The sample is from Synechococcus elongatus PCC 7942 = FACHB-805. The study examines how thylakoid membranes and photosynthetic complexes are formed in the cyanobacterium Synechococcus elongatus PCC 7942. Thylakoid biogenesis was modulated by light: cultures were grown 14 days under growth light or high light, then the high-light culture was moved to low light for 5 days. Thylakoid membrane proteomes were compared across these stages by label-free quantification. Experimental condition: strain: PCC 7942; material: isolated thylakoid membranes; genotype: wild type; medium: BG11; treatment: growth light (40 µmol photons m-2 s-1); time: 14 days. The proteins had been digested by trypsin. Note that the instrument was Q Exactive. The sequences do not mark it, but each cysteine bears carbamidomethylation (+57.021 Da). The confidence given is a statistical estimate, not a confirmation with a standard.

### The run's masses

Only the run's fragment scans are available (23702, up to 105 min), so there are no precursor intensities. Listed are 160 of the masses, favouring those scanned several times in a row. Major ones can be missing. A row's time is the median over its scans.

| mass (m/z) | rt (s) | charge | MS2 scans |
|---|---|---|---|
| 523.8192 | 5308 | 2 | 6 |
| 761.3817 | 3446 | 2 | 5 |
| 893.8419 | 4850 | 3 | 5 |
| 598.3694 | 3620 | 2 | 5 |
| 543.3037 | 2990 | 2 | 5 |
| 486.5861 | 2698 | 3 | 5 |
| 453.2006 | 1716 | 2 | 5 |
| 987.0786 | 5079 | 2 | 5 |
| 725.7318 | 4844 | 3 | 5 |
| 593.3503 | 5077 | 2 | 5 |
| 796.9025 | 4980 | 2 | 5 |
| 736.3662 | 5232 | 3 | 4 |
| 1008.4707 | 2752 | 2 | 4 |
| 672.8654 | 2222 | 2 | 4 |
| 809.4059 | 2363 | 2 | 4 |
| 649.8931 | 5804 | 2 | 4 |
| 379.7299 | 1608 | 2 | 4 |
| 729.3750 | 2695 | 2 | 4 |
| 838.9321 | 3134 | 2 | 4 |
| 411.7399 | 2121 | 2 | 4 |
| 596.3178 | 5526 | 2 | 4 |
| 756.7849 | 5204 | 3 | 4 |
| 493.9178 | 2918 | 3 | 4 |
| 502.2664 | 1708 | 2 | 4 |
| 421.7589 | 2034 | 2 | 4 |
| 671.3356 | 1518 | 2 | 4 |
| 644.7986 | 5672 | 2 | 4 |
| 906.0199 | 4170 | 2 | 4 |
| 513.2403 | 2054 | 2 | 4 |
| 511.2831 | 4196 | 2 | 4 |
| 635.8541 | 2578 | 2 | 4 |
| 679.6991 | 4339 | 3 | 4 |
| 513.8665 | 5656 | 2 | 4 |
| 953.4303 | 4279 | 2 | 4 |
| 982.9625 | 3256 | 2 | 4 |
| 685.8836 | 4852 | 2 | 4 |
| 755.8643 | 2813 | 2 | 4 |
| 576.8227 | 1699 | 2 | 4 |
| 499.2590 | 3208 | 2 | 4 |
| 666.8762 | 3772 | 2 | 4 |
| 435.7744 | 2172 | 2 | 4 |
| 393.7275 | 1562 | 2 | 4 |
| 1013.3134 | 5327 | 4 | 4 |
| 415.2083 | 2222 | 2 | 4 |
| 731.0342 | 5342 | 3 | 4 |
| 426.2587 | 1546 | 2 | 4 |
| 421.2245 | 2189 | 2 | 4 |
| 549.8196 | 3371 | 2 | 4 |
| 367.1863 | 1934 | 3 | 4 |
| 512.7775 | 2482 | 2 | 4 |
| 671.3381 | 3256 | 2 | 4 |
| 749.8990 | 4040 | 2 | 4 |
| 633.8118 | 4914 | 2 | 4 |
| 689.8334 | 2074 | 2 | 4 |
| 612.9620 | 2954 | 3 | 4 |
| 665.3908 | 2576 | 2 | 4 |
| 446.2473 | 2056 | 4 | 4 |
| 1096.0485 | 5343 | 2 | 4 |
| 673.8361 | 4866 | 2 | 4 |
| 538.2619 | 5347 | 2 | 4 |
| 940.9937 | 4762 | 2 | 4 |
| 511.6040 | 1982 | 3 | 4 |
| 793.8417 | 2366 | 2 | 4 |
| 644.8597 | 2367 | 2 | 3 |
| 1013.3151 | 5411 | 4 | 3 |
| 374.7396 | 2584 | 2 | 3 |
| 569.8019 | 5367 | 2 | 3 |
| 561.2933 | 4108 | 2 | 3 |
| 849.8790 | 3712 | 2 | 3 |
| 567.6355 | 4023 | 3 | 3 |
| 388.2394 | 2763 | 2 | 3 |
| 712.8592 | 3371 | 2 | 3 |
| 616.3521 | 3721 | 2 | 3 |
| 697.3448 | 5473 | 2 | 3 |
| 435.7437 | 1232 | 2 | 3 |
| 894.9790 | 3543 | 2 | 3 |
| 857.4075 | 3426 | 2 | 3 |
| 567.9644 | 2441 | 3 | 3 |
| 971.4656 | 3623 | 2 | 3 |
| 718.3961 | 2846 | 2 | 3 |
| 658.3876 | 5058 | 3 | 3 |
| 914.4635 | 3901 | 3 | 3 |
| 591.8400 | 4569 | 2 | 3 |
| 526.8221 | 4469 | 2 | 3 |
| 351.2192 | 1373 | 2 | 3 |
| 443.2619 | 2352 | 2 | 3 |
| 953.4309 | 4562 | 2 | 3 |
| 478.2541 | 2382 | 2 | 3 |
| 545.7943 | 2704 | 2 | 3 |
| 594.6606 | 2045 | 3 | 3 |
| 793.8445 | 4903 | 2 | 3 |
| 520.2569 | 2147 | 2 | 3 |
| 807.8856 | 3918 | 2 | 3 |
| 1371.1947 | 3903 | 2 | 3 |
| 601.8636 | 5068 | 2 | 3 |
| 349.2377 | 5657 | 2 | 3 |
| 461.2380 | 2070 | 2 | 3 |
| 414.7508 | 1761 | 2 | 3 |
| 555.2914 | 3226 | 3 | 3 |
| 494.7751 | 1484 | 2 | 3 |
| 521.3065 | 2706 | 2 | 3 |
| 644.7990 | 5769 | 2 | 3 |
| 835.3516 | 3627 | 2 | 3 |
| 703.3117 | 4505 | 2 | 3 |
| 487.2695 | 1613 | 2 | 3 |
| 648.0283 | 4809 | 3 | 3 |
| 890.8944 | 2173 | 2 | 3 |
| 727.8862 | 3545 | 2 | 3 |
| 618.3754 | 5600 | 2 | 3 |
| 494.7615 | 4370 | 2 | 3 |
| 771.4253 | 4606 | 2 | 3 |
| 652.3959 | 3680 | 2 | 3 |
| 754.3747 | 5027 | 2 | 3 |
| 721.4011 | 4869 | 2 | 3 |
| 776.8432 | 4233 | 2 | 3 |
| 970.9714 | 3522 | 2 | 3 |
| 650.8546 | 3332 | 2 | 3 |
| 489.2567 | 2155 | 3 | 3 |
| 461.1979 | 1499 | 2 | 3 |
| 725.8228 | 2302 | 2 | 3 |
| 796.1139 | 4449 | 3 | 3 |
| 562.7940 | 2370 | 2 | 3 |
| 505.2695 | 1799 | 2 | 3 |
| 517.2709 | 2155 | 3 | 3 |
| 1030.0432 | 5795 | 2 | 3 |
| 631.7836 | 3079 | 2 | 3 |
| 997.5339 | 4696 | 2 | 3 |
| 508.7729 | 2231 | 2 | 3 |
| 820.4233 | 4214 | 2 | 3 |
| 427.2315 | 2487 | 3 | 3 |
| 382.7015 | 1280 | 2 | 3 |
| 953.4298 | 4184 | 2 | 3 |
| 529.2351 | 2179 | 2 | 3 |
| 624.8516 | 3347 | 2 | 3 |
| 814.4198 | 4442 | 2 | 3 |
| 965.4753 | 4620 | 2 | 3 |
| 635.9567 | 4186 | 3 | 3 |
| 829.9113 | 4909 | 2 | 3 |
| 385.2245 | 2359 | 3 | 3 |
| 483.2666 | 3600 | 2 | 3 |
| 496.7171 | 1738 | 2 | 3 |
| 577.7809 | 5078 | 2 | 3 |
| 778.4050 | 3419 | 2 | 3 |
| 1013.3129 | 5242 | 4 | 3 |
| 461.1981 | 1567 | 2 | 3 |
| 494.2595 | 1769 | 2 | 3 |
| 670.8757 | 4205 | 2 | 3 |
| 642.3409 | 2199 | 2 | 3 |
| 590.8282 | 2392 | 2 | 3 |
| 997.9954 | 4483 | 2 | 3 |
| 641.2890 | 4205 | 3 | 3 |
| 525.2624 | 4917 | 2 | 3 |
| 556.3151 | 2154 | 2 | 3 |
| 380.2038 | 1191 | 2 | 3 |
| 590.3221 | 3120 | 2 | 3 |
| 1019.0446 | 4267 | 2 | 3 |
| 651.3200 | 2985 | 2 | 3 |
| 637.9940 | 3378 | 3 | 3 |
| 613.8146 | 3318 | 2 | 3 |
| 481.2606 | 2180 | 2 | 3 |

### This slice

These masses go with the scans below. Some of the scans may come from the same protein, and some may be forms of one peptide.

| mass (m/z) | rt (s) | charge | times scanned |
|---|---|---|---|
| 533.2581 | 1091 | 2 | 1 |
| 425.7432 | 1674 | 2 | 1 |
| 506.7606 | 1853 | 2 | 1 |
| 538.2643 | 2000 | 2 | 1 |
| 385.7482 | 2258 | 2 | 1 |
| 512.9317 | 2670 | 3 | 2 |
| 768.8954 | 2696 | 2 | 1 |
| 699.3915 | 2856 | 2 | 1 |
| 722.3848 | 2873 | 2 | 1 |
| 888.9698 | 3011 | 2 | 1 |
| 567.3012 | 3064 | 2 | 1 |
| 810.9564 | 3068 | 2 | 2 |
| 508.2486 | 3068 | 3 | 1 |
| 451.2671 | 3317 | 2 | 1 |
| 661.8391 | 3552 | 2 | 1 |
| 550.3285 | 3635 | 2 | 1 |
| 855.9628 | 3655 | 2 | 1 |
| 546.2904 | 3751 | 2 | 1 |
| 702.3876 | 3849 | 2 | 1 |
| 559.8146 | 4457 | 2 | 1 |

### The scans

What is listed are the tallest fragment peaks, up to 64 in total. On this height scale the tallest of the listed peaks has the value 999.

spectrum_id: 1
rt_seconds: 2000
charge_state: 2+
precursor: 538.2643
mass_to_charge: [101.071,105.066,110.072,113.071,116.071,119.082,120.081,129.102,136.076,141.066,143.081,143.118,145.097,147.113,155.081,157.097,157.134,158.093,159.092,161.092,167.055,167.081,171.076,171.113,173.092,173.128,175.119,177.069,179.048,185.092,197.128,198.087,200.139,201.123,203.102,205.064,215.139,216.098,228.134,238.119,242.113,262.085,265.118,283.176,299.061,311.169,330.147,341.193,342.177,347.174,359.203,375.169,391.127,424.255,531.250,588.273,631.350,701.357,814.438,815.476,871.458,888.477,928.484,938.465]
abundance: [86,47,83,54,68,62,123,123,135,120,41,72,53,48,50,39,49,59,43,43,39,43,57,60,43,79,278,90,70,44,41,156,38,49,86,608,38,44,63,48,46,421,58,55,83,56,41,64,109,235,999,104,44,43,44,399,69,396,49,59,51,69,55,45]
Top candidate: M[Oxidation]GGILGGDPSR [firm, 99%]
Ions assigned: {"b2-CH4SO": 141.07, "int. GI-CO": 143.12, "int. PS-CO": 157.10, "y1-NH3": 158.09, "int. PS-H2O": 167.08, "int. GI": 171.11, "y1": 175.12, "a2": 177.07, "int. PS": 185.09, "b3-CH4SO": 198.09, "b2": 205.06, "int. GGI": 228.13, "b3": 262.09, "b4-CH4SO": 311.17, "y3-H2O": 341.19, "y3-NH3": 342.18, "a4": 347.17, "y3": 359.20, "b4": 375.17, "b5-CH4SO": 424.26, "y5": 531.25, "y6": 588.27, "y7": 701.36, "y8": 814.44, "y9": 871.46, "y10": 928.48}

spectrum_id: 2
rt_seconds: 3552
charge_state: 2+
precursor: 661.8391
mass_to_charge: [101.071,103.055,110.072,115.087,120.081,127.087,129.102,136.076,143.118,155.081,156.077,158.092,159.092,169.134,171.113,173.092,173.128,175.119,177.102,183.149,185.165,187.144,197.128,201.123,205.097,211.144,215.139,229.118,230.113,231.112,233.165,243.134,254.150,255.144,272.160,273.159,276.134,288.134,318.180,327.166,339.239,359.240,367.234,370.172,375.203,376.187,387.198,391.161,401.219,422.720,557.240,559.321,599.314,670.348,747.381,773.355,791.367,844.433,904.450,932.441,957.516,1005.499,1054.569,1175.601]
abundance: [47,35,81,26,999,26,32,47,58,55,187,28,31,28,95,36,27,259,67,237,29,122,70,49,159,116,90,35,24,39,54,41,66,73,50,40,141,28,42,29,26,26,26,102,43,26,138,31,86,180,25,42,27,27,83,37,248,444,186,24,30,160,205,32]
Top candidate: FGLTIEFQPDR [firm, 99%]
Ions assigned: {"immonium Q": 101.07, "immonium F": 120.08, "int. GL-CO": 143.12, "y1-NH3": 158.09, "int. GL": 171.11, "y1": 175.12, "a2": 177.10, "int. LT-CO": 187.14, "int. LT-H2O": 197.13, "b2": 205.10, "int. LT": 215.14, "int. IE": 243.13, "int. GLT-H2O": 254.15, "int. GLT": 272.16, "int. FQ": 276.13, "b3": 318.18, "y3-NH3": 370.17, "y3": 387.20, "b4-H2O": 401.22, "y6-H2O": 773.36, "y6": 791.37, "y7": 904.45, "y8": 1005.50, "y10": 1175.60}

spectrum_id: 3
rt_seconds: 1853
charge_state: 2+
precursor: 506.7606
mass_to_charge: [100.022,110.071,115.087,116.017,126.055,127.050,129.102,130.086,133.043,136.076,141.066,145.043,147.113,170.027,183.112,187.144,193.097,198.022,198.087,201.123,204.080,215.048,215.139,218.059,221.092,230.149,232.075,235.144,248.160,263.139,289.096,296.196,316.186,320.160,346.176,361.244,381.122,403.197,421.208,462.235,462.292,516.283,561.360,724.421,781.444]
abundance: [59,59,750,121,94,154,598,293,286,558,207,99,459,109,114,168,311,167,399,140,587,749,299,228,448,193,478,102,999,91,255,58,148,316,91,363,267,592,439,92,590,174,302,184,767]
Top candidate: ACGYVTITK [firm, 99%]
Ions assigned: {"y1-H2O": 129.10, "y1-NH3": 130.09, "immonium C(cam)": 133.04, "immonium Y": 136.08, "y1": 147.11, "int. VT-H2O": 183.11, "int. TI-CO": 187.14, "int. GY-CO": 193.10, "int. VT": 201.12, "a2": 204.08, "int. TI": 215.14, "int. CG": 218.06, "int. GY": 221.09, "y2-H2O": 230.15, "b2": 232.08, "int. YV-CO": 235.14, "y2": 248.16, "int. YV": 263.14, "b3": 289.10, "int. TIT": 316.19, "int. GYV": 320.16, "y3": 361.24, "int. CGY": 381.12, "int. GYVT": 421.21, "y8-H2O++": 462.24, "y4": 462.29, "y5": 561.36, "y6": 724.42, "y7": 781.44}

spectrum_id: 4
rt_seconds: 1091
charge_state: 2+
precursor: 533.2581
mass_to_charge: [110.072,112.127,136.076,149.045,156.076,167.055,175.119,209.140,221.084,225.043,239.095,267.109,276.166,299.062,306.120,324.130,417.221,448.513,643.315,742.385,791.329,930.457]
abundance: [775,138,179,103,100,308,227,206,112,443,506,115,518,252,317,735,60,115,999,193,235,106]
Top candidate: GEHVPENQR [firm, 99%]
Ions assigned: {"immonium H": 110.07, "y1": 175.12, "int. EH": 267.11, "b3-H2O": 306.12, "b3": 324.13, "y3": 417.22, "y5": 643.32, "y6": 742.39}

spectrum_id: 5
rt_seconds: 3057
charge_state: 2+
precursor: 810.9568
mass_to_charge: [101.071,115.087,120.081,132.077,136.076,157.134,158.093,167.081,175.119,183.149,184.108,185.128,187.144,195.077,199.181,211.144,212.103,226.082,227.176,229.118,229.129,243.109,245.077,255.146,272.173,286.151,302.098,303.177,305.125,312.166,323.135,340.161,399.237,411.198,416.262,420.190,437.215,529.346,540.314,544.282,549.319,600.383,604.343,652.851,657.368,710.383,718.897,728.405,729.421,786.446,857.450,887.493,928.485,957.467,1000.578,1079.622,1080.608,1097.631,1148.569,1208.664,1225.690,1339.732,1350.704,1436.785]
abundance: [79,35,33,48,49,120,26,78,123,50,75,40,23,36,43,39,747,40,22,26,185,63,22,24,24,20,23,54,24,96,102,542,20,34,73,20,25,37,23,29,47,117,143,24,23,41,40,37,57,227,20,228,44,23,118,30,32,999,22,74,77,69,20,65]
Top candidate: AIPNQPLTGEALLQR [firm, 99%]
Ions assigned: {"immonium Q": 101.07, "a2": 157.13, "y1-NH3": 158.09, "y1": 175.12, "int. IP-CO": 183.15, "int. PN-CO": 184.11, "b2": 185.13, "int. IP": 211.14, "int. PN": 212.10, "int. NQ": 243.11, "y2-NH3": 286.15, "y2": 303.18, "int. PNQ": 340.16, "y3-NH3": 399.24, "y3": 416.26, "int. PNQP": 437.22, "y4": 529.35, "y10-H2O++": 540.31, "y10++": 549.32, "y5": 600.38, "y11-H2O++": 604.34, "y13-NH3++": 710.38, "y13++": 718.90, "y6": 729.42, "y7": 786.45, "y8": 887.49, "y9": 1000.58, "y10-H2O": 1079.62, "y10-NH3": 1080.61, "y10": 1097.63, "y11-NH3": 1208.66, "y11": 1225.69, "y12": 1339.73, "y13": 1436.79}
Probable co-eluting peptide: LLDEGYAEAITGNPR (2+, m/z 809.91): b2 227.18, y2 272.17, y5 544.28, y6 657.37, y7 728.41, y8 857.45, y9 928.49, y11 1148.57

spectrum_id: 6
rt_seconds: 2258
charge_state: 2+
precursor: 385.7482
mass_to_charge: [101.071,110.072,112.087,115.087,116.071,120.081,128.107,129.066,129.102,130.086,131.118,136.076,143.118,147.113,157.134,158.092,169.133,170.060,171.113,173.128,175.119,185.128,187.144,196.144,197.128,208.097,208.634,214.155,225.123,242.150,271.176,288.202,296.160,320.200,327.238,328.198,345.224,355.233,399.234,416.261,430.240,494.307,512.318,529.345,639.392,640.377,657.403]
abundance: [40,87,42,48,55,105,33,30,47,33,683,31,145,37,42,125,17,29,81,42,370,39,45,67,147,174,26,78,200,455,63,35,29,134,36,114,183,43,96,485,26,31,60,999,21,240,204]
Top candidate: LQLAGIR [firm, 99%]
Ions assigned: {"immonium Q": 101.07, "immonium R-NH3": 112.09, "int. AG": 129.07, "int. GI-CO": 143.12, "int. LA-CO": 157.13, "y1-NH3": 158.09, "int. GI": 171.11, "y1": 175.12, "int. LA": 185.13, "y4++": 208.63, "a2": 214.16, "b2-NH3": 225.12, "b2": 242.15, "y2-NH3": 271.18, "y2": 288.20, "a3": 327.24, "y3-NH3": 328.20, "y3": 345.22, "b3": 355.23, "y4-NH3": 399.23, "y4": 416.26, "y5-NH3": 512.32, "y5": 529.35, "y6-NH3": 640.38, "y6": 657.40}

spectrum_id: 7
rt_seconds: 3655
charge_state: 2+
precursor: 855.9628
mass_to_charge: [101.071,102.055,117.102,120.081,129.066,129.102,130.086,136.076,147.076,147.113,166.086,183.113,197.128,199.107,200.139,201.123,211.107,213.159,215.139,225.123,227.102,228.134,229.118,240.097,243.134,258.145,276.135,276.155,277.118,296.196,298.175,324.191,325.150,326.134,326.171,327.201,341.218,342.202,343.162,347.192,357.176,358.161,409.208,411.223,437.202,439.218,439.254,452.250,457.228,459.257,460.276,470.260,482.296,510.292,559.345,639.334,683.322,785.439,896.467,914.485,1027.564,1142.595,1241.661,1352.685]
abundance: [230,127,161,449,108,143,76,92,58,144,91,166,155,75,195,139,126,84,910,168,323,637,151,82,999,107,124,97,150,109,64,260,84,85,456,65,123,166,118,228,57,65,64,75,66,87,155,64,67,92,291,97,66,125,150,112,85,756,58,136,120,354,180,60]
Top candidate: ELVQVDLEPEVLAEK [firm, 99%]
Ions assigned: {"immonium Q": 101.07, "a1": 102.06, "y1-H2O": 129.10, "y1-NH3": 130.09, "y1": 147.11, "int. EP-CO": 199.11, "int. VQ-CO": 200.14, "int. DL-CO": 201.12, "int. LV": 213.16, "a2": 215.14, "b2-H2O": 225.12, "int. EP": 227.10, "int. VQ": 228.13, "int. DL": 229.12, "b2": 243.13, "y2-H2O": 258.15, "y2": 276.16, "b3-H2O": 324.19, "int. PEV": 326.17, "int. VQV": 327.20, "int. LVQ": 341.22, "b3": 342.20, "int. QVD": 343.16, "y3": 347.19, "int. DLE": 358.16, "int. PEVL": 439.25, "b4-H2O": 452.25, "int. VDLE": 457.23, "y4": 460.28, "b4": 470.26, "int. PEVLA": 510.29, "y5": 559.35, "int. PEVLAE": 639.33, "y7": 785.44, "y8-H2O": 896.47, "y8": 914.49, "y9": 1027.56, "y10": 1142.60, "y11": 1241.66, "y12-NH3": 1352.69}

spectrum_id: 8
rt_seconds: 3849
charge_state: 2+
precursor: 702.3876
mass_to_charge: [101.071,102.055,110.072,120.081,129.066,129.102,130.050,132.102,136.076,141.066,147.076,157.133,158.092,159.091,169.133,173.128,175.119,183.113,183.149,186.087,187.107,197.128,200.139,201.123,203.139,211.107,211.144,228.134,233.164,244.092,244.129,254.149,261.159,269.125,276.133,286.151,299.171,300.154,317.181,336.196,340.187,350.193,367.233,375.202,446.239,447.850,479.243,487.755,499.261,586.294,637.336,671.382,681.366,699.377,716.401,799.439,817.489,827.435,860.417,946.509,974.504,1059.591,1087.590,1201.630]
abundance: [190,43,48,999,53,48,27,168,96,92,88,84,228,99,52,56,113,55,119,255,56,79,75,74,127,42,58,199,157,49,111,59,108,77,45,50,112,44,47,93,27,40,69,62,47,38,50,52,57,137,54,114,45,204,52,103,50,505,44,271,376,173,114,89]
Top candidate: ERVNSLQFLNAL [firm, 99%]
Ions assigned: {"immonium Q": 101.07, "a1": 102.06, "immonium F": 120.08, "y1": 132.10, "int. NA-CO": 158.09, "int. SL-CO": 173.13, "int. SL-H2O": 183.11, "int. NA": 186.09, "int. LN-CO": 200.14, "int. SL": 201.12, "y2": 203.14, "int. LN": 228.13, "int. FL-CO": 233.16, "int. FL": 261.16, "b2-NH3": 269.13, "int. QF": 276.13, "b2": 286.15, "y3-H2O": 299.17, "y3-NH3": 300.15, "y3": 317.18, "b6++": 350.19, "int. FLN": 375.20, "int. FLNA": 446.24, "b8-NH3++": 479.24, "b8++": 487.76, "b4": 499.26, "b5": 586.29, "a6": 671.38, "b6-H2O": 681.37, "b6": 699.38, "a7": 799.44, "b7": 827.44, "a8": 946.51, "b8": 974.50, "a9": 1059.59, "b9": 1087.59, "b10": 1201.63}

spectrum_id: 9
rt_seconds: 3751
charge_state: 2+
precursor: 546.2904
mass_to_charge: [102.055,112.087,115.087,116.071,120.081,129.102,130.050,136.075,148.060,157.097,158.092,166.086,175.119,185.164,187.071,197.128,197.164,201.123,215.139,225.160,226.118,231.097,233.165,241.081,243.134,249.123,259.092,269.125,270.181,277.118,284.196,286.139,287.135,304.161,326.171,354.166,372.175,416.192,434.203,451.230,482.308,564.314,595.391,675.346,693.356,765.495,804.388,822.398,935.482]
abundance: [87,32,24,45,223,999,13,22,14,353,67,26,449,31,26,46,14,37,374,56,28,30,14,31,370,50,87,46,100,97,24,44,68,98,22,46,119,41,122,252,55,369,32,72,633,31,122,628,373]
Top candidate: GVLEEIFER [firm, 99%]
Ions assigned: {"immonium E": 102.06, "immonium R-NH3": 112.09, "immonium F": 120.08, "a2": 129.10, "b2": 157.10, "y1-NH3": 158.09, "y1": 175.12, "int. LE-CO": 215.14, "int. EE-CO": 231.10, "int. EE-H2O": 241.08, "int. LE": 243.13, "int. FE-CO": 249.12, "int. EE": 259.09, "b3": 270.18, "int. FE": 277.12, "y2-NH3": 287.14, "y2": 304.16, "int. LEE-H2O": 354.17, "int. LEE": 372.18, "y3-NH3": 434.20, "y3": 451.23, "y4": 564.31, "y5-H2O": 675.35, "y5": 693.36, "y6-H2O": 804.39, "y6": 822.40, "y7": 935.48}

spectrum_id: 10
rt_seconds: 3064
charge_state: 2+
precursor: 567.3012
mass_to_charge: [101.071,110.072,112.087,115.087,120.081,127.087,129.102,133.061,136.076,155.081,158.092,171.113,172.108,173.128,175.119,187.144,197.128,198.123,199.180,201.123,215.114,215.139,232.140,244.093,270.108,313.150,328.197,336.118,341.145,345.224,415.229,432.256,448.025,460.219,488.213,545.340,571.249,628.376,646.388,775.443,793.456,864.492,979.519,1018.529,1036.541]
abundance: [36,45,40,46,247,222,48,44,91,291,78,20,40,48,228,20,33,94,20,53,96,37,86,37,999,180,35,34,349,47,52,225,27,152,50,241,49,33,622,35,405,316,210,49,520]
Top candidate: PGDAFTISLGR [firm, 99%]
Ions assigned: {"immonium R-NH3": 112.09, "immonium F": 120.08, "a2": 127.09, "b2": 155.08, "y1-NH3": 158.09, "int. LG": 171.11, "int. IS-CO": 173.13, "y1": 175.12, "int. TI-CO": 187.14, "int. TI-H2O": 197.13, "int. IS": 201.12, "y2-NH3": 215.11, "int. TI": 215.14, "y2": 232.14, "int. GDA": 244.09, "b3": 270.11, "a4": 313.15, "y3-NH3": 328.20, "b4": 341.15, "y3": 345.22, "y4-NH3": 415.23, "y4": 432.26, "a5": 460.22, "b5": 488.21, "y5": 545.34, "b6-H2O": 571.25, "y6-H2O": 628.38, "y6": 646.39, "y7-H2O": 775.44, "y7": 793.46, "y8": 864.49, "y9": 979.52, "y10-H2O": 1018.53, "y10": 1036.54}

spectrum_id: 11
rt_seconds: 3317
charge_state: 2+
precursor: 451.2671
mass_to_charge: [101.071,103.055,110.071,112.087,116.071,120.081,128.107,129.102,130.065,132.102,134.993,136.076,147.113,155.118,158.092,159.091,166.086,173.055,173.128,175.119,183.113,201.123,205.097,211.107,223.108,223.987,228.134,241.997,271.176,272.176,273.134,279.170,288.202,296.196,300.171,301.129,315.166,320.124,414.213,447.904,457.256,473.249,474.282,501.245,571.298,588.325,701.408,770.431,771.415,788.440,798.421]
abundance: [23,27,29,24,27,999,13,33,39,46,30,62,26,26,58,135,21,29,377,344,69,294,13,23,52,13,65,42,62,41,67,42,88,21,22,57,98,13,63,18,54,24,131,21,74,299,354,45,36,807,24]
Top candidate: ISLNWLR [firm, 99%]
Ions assigned: {"immonium R-NH3": 112.09, "y1-NH3": 158.09, "immonium W": 159.09, "a2": 173.13, "y1": 175.12, "b2-H2O": 183.11, "b2": 201.12, "int. LN": 228.13, "y2-NH3": 271.18, "int. WL-CO": 272.18, "int. NW-CO": 273.13, "y2": 288.20, "b3-H2O": 296.20, "int. WL": 300.17, "int. NW": 301.13, "int. SLN": 315.17, "int. LNW": 414.21, "y3-NH3": 457.26, "y3": 474.28, "int. SLNW": 501.25, "y4-NH3": 571.30, "y4": 588.33, "y5": 701.41, "y6-H2O": 770.43, "y6-NH3": 771.42, "y6": 788.44}

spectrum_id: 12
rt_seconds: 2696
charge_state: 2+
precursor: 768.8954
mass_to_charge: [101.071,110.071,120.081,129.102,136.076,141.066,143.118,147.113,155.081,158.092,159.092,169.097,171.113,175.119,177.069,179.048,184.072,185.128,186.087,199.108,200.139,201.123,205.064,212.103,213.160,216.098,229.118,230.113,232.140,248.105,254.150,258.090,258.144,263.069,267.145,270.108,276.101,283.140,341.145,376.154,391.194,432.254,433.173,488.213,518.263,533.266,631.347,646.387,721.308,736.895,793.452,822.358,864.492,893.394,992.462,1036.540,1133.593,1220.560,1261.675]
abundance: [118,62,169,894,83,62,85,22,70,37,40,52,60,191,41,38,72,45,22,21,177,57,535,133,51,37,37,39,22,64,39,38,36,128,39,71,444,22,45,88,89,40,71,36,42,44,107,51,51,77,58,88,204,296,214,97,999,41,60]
Against scan 10, the neutral mass is about 403.19 Da heavier. Shared peaks include that scan's y1, y2, y4, y6, y7, y8 and y10.
Top candidate: M[Oxidation]GAKPGDAFTISLGR [firm, 99%]
Ions assigned: {"immonium F": 120.08, "b2-CH4SO": 141.07, "int. LG-CO": 143.12, "int. PG": 155.08, "y1-NH3": 158.09, "int. LG": 171.11, "y1": 175.12, "a2": 177.07, "int. AK": 200.14, "int. IS": 201.12, "b2": 205.06, "b3-CH4SO": 212.10, "y2": 232.14, "a3": 248.11, "b3-H2O": 258.09, "int. SLG": 258.14, "int. PGD": 270.11, "b3": 276.10, "int. PGDA": 341.15, "y4": 432.25, "b10-NH3++": 488.21, "y12++": 631.35, "y6": 646.39, "parent-CH4SO++": 736.90, "y7": 793.45, "y8": 864.49, "y10": 1036.54, "y11": 1133.59}

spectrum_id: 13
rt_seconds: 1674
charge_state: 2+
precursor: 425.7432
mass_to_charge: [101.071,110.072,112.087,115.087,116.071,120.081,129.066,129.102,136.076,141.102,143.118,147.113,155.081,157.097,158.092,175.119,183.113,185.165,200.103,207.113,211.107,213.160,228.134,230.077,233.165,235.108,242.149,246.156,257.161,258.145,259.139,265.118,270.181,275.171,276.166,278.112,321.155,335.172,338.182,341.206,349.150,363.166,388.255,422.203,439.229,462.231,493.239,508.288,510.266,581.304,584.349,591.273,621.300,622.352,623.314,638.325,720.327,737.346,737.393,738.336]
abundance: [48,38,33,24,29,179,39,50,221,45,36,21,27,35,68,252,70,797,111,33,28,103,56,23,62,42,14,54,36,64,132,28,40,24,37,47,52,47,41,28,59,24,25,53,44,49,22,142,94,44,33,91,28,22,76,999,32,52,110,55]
Top candidate: LVGAAYTR [firm, 99%]
Ions assigned: {"int. GA-CO": 101.07, "immonium R-NH3": 112.09, "int. GA": 129.07, "int. VG-CO": 129.10, "immonium Y": 136.08, "int. VG": 157.10, "y1-NH3": 158.09, "y1": 175.12, "a2": 185.17, "int. GAA": 200.10, "int. AY-CO": 207.11, "b2": 213.16, "int. VGA": 228.13, "int. AY": 235.11, "y2-NH3": 259.14, "int. YT": 265.12, "b3": 270.18, "y2": 276.17, "int. GAAY": 363.17, "y3-NH3": 422.20, "y3": 439.23, "y4-NH3": 493.24, "y4": 510.27, "y5": 581.30, "y6-NH3": 621.30, "y6": 638.33, "y7": 737.39}

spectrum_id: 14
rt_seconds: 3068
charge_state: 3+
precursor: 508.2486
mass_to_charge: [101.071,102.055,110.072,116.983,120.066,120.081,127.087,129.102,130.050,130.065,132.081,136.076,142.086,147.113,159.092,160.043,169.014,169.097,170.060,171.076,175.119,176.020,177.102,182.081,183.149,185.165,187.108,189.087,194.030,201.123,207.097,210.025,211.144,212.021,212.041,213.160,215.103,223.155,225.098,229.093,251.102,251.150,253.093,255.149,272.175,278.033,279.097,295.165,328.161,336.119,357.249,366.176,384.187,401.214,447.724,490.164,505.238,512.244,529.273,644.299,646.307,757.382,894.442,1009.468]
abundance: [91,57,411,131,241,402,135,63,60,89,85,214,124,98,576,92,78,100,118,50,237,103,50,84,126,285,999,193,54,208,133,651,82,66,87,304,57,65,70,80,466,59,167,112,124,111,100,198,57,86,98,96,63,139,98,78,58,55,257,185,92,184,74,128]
Top candidate: DVWLDHLDQPER [firm, 99%]
Ions assigned: {"immonium Q": 101.07, "immonium E": 102.06, "immonium H": 110.07, "immonium W": 159.09, "y1": 175.12, "a2": 187.11, "b2": 215.10, "int. LDH": 366.18, "y3-NH3": 384.19, "y3": 401.21, "y7++": 447.72, "y8++": 505.24, "y4-NH3": 512.24, "y4": 529.27, "y5": 644.30, "y10-NH3++": 646.31, "y6": 757.38, "y7": 894.44, "y8": 1009.47}

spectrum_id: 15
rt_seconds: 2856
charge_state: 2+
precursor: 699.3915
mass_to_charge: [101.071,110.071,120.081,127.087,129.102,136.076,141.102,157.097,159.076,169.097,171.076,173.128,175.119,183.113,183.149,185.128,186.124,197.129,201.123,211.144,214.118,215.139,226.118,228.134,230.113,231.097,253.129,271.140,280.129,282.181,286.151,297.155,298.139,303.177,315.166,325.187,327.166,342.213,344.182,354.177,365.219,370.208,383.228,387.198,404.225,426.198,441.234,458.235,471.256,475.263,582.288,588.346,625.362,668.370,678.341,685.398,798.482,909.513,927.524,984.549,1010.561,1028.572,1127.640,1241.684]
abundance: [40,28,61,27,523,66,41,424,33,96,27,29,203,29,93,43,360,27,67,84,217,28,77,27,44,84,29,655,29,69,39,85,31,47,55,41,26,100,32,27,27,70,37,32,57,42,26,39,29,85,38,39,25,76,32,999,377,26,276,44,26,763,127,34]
Top candidate: GVNVTELPIATQR [firm, 99%]
Ions assigned: {"immonium Q": 101.07, "a2": 129.10, "b2": 157.10, "int. VT-CO": 173.13, "y1": 175.12, "int. VT-H2O": 183.11, "int. LP-CO": 183.15, "int. IA": 185.13, "int. VN-CO": 186.12, "int. VT": 201.12, "int. LP": 211.14, "int. VN": 214.12, "int. TQ": 230.11, "int. TE": 231.10, "b3-H2O": 253.13, "b3": 271.14, "int. PIA": 282.18, "y2-NH3": 286.15, "int. NVT-H2O": 297.16, "y2": 303.18, "int. NVT": 315.17, "a4": 342.21, "int. TEL": 344.18, "b4": 370.21, "int. PIAT": 383.23, "y3-NH3": 387.20, "y3": 404.23, "int. TELP": 441.23, "y4-NH3": 458.24, "b5": 471.26, "y4": 475.26, "b6-H2O": 582.29, "y5": 588.35, "y6-NH3": 668.37, "y6": 685.40, "y7": 798.48, "y8-H2O": 909.51, "y8": 927.52, "y9-H2O": 1010.56, "y9": 1028.57, "y10": 1127.64, "y11": 1241.68}

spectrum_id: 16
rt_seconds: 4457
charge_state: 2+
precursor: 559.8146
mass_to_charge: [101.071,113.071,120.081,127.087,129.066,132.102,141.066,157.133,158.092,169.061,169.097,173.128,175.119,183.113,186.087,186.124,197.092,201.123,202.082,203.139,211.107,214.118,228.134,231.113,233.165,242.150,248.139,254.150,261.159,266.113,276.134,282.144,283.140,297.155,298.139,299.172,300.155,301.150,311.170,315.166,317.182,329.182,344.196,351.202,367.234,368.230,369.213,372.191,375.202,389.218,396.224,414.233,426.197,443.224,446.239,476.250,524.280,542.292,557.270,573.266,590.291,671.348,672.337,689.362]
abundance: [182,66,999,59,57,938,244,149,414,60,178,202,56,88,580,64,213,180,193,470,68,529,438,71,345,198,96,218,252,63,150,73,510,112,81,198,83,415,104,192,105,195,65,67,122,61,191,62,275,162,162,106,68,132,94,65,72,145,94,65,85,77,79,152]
Compared with scan 8, this peptide measures about 285.15 Da lighter. Shared peaks include that scan's y1, y2 and y3. Moved by the same mass: that scan's b4 to 214.12 (b2 here), b5 to 301.15 (b3 here), b6 to 414.23 (b4 here), b7 to 542.29 (b5 here), b8 to 689.36 (b6 here).
Top candidate: VNSLQFLNAL [firm, 99%]
Ions assigned: {"immonium Q": 101.07, "immonium F": 120.08, "y1": 132.10, "int. NA-CO": 158.09, "int. SL-CO": 173.13, "int. SL-H2O": 183.11, "int. NA": 186.09, "a2": 186.12, "b2-NH3": 197.09, "int. SL": 201.12, "int. NS": 202.08, "y2": 203.14, "b2": 214.12, "int. LN": 228.13, "int. FL-CO": 233.17, "int. LQ": 242.15, "int. QF-CO": 248.14, "int. FL": 261.16, "int. QF": 276.13, "b3-H2O": 283.14, "int. NSL-H2O": 297.16, "y3-H2O": 299.17, "y3-NH3": 300.16, "b3": 301.15, "int. SLQ-H2O": 311.17, "int. NSL": 315.17, "y3": 317.18, "int. SLQ": 329.18, "int. FLN": 375.20, "int. LQF": 389.22, "b4-H2O": 396.22, "b4": 414.23, "int. NSLQ": 443.22, "int. FLNA": 446.24, "int. SLQF": 476.25, "b5-H2O": 524.28, "b5": 542.29, "b6-H2O": 671.35, "b6-NH3": 672.34, "b6": 689.36}

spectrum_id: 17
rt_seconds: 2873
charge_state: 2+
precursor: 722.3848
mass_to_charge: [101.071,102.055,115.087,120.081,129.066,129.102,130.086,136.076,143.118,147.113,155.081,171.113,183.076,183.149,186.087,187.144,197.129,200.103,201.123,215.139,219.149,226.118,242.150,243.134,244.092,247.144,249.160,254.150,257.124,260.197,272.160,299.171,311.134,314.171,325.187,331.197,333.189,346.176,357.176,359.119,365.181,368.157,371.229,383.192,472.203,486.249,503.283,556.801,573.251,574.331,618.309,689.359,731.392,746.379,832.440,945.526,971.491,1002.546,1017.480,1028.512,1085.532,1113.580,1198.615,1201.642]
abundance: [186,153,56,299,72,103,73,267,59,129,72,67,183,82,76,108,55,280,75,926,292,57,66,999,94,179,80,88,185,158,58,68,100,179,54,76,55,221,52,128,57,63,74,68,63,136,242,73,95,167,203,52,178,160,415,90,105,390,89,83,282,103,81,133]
Top candidate: LEAQGITLDNELK [good, 90%]
Ions assigned: {"immonium Q": 101.07, "immonium E": 102.06, "y1-H2O": 129.10, "y1-NH3": 130.09, "int. GI-CO": 143.12, "y1": 147.11, "int. GI": 171.11, "int. QG": 186.09, "int. AQ": 200.10, "a2": 215.14, "b2": 243.13, "int. NE": 244.09, "int. GIT-H2O": 254.15, "int. AQG": 257.12, "y2": 260.20, "int. GIT": 272.16, "int. QGI": 299.17, "b3": 314.17, "int. NEL": 357.18, "int. DNE": 359.12, "y3-H2O": 371.23, "int. LDNE": 472.20, "y4": 503.28, "y10-H2O++": 556.80, "y5": 618.31, "y6": 731.39, "y7": 832.44, "y8": 945.53, "y9": 1002.55, "y10-NH3": 1113.58, "y11": 1201.64}

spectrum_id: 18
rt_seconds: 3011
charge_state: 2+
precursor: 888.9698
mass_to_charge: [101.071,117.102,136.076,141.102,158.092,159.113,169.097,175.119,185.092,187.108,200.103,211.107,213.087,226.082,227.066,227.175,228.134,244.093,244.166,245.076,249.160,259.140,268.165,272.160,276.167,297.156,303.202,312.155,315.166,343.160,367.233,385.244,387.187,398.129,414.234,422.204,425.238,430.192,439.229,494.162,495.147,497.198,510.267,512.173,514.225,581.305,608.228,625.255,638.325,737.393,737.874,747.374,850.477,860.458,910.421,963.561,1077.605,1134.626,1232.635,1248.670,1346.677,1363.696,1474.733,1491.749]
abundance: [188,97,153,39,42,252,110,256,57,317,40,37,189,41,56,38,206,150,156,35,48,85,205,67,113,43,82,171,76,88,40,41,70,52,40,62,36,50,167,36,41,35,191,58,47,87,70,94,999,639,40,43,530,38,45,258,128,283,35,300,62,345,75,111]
Compared with scan 13, this peptide measures about 926.45 Da heavier. The peaks in common include that scan's y1, y2, y3, y4, y5, y6 and y7.
Top candidate: VSVQDNGNLLVGAAYTR [firm, 99%]
Ions assigned: {"immonium Q": 101.07, "immonium Y": 136.08, "y1-NH3": 158.09, "a2": 159.11, "b2-H2O": 169.10, "y1": 175.12, "b2": 187.11, "int. GAA": 200.10, "int. LL": 227.18, "int. VQ": 228.13, "int. QD": 244.09, "y2-NH3": 259.14, "b3-H2O": 268.17, "y2": 276.17, "int. SVQ-H2O": 297.16, "int. SVQ": 315.17, "int. VQD": 343.16, "b4": 414.23, "y3-NH3": 422.20, "int. SVQD": 430.19, "y3": 439.23, "y4": 510.27, "y5": 581.31, "y6": 638.33, "y7": 737.39, "y14-NH3++": 737.87, "y8": 850.48, "b9-NH3": 910.42, "y9": 963.56, "y10": 1077.61, "y11": 1134.63, "y12": 1248.67, "y13-NH3": 1346.68, "y13": 1363.70, "y14-NH3": 1474.73, "y14": 1491.75}

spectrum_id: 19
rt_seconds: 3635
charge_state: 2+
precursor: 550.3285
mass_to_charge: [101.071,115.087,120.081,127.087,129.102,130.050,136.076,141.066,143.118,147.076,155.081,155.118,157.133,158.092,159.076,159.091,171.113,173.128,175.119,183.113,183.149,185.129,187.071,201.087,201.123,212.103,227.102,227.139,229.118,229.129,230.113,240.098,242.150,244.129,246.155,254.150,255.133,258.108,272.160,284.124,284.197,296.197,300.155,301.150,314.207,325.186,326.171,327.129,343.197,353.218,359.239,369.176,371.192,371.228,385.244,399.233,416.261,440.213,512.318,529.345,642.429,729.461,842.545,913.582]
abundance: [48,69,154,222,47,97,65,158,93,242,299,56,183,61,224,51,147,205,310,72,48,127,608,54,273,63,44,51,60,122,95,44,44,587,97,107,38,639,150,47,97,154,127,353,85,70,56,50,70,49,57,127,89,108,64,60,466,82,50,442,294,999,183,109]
Top candidate: ADALSLIGIAR [firm, 99%]
Ions assigned: {"int. IG-CO": 143.12, "int. AL-CO": 157.13, "y1-NH3": 158.09, "a2": 159.08, "int. IG": 171.11, "int. LS-CO": 173.13, "y1": 175.12, "int. LS-H2O": 183.11, "int. AL": 185.13, "b2": 187.07, "int. LS": 201.12, "y2-NH3": 229.13, "a3": 230.11, "b3-H2O": 240.10, "int. GIA": 242.15, "y2": 246.16, "int. ALS-H2O": 254.15, "b3": 258.11, "int. ALS": 272.16, "int. LIG": 284.20, "int. LSL-H2O": 296.20, "int. DAL": 300.16, "int. LSL": 314.21, "a4": 343.20, "y3": 359.24, "b4": 371.19, "int. SLIG": 371.23, "int. ALSL": 385.24, "y4-NH3": 399.23, "y4": 416.26, "b5-H2O": 440.21, "y5-NH3": 512.32, "y5": 529.35, "y6": 642.43, "y7": 729.46, "y8": 842.55, "y9": 913.58}

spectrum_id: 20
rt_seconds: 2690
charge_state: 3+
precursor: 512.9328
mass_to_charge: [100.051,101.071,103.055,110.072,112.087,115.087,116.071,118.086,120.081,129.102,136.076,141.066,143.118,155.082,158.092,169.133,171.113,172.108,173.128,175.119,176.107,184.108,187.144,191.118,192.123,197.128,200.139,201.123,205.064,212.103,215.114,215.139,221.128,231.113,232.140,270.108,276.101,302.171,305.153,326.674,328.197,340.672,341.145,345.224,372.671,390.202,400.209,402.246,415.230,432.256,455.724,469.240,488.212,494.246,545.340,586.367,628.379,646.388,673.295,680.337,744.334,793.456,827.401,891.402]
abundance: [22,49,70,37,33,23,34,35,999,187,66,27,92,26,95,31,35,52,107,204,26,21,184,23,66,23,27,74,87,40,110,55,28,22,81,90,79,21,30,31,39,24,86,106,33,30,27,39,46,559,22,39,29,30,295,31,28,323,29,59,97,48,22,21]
Same neutral mass as scan 12, at another charge and at about the same time. Recurring here: that scan's b2, b3, y1, y2, y4, y6 and y7.
Top candidate: M[Oxidation]GAKPGDAFTISLGR [firm, 99%]
Ions assigned: {"immonium R-NH3": 112.09, "immonium F": 120.08, "b2-CH4SO": 141.07, "int. LG-CO": 143.12, "int. PG": 155.08, "y1-NH3": 158.09, "int. LG": 171.11, "int. IS-CO": 173.13, "y1": 175.12, "int. TI-CO": 187.14, "int. TI-H2O": 197.13, "int. AK": 200.14, "int. IS": 201.12, "b2": 205.06, "b3-CH4SO": 212.10, "y2-NH3": 215.11, "int. TI": 215.14, "y2": 232.14, "int. PGD": 270.11, "b3": 276.10, "int. TIS": 302.17, "y3-NH3": 328.20, "int. PGDA": 341.15, "y3": 345.22, "b8++": 372.67, "y4-NH3": 415.23, "y4": 432.26, "b10-NH3++": 488.21, "y5": 545.34, "y6-H2O": 628.38, "y6": 646.39, "b7": 673.30, "b8-CH4SO": 680.34, "b8": 744.33, "y7": 793.46, "b9-CH4SO": 827.40, "b9": 891.40}

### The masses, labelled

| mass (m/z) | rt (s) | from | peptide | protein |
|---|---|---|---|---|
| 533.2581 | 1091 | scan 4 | GEHVPENQR | pheT |
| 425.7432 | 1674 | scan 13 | LVGAAYTR | SpoVT-AbrB domain-containing protein (Q31KY4) |
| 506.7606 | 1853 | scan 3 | ACGYVTITK | SpoVT-AbrB domain-containing protein (Q31KY4) |
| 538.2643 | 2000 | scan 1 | M[Oxidation]GGILGGDPSR | pheT |
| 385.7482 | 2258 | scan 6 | LQLAGIR | pheT |
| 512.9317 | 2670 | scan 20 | M[Oxidation]GAKPGDAFTISLGR | SpoVT-AbrB domain-containing protein (Q31KY4) |
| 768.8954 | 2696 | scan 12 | M[Oxidation]GAKPGDAFTISLGR | SpoVT-AbrB domain-containing protein (Q31KY4) |
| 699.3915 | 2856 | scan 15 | GVNVTELPIATQR | pheT |
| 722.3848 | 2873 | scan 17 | LEAQGITLDNELK | SpoVT-AbrB domain-containing protein (Q31KY4) |
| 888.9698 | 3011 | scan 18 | VSVQDNGNLLVGAAYTR | SpoVT-AbrB domain-containing protein (Q31KY4) |
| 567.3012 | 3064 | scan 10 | PGDAFTISLGR | SpoVT-AbrB domain-containing protein (Q31KY4) |
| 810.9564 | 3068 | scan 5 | AIPNQPLTGEALLQR | SpoVT-AbrB domain-containing protein (Q31KY4) |
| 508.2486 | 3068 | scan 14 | DVWLDHLDQPER | pheT |
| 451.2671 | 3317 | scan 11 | ISLNWLR | pheT |
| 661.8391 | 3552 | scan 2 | FGLTIEFQPDR | pheT |
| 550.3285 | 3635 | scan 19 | ADALSLIGIAR | pheT |
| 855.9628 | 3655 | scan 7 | ELVQVDLEPEVLAEK | pheT |
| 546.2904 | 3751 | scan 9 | GVLEEIFER | pheT |
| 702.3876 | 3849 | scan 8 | ERVNSLQFLNAL | SpoVT-AbrB domain-containing protein (Q31KY4) |
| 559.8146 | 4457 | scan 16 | VNSLQFLNAL | SpoVT-AbrB domain-containing protein (Q31KY4) |

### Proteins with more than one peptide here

- Scans 1, 2, 4, 6, 7, 9, 11, 14, 15 and 19: 10 peptides of Phenylalanine--tRNA ligase beta subunit (pheT, P74764). These scans cover residues 3-24, 170-180, 239-245, 371-383, 600-610, 629-648, 696-707 and 761-769 of its 810 residues.
- Scans 3, 5, 8, 10, 12, 13, 16, 17, 18 and 20: 9 peptides of SpoVT-AbrB domain-containing protein (Synpcc7942_2255, Q31KY4). These scans cover residues 5-19, 34-42, 46-70, 84-100 and 102-116 of its 134 residues.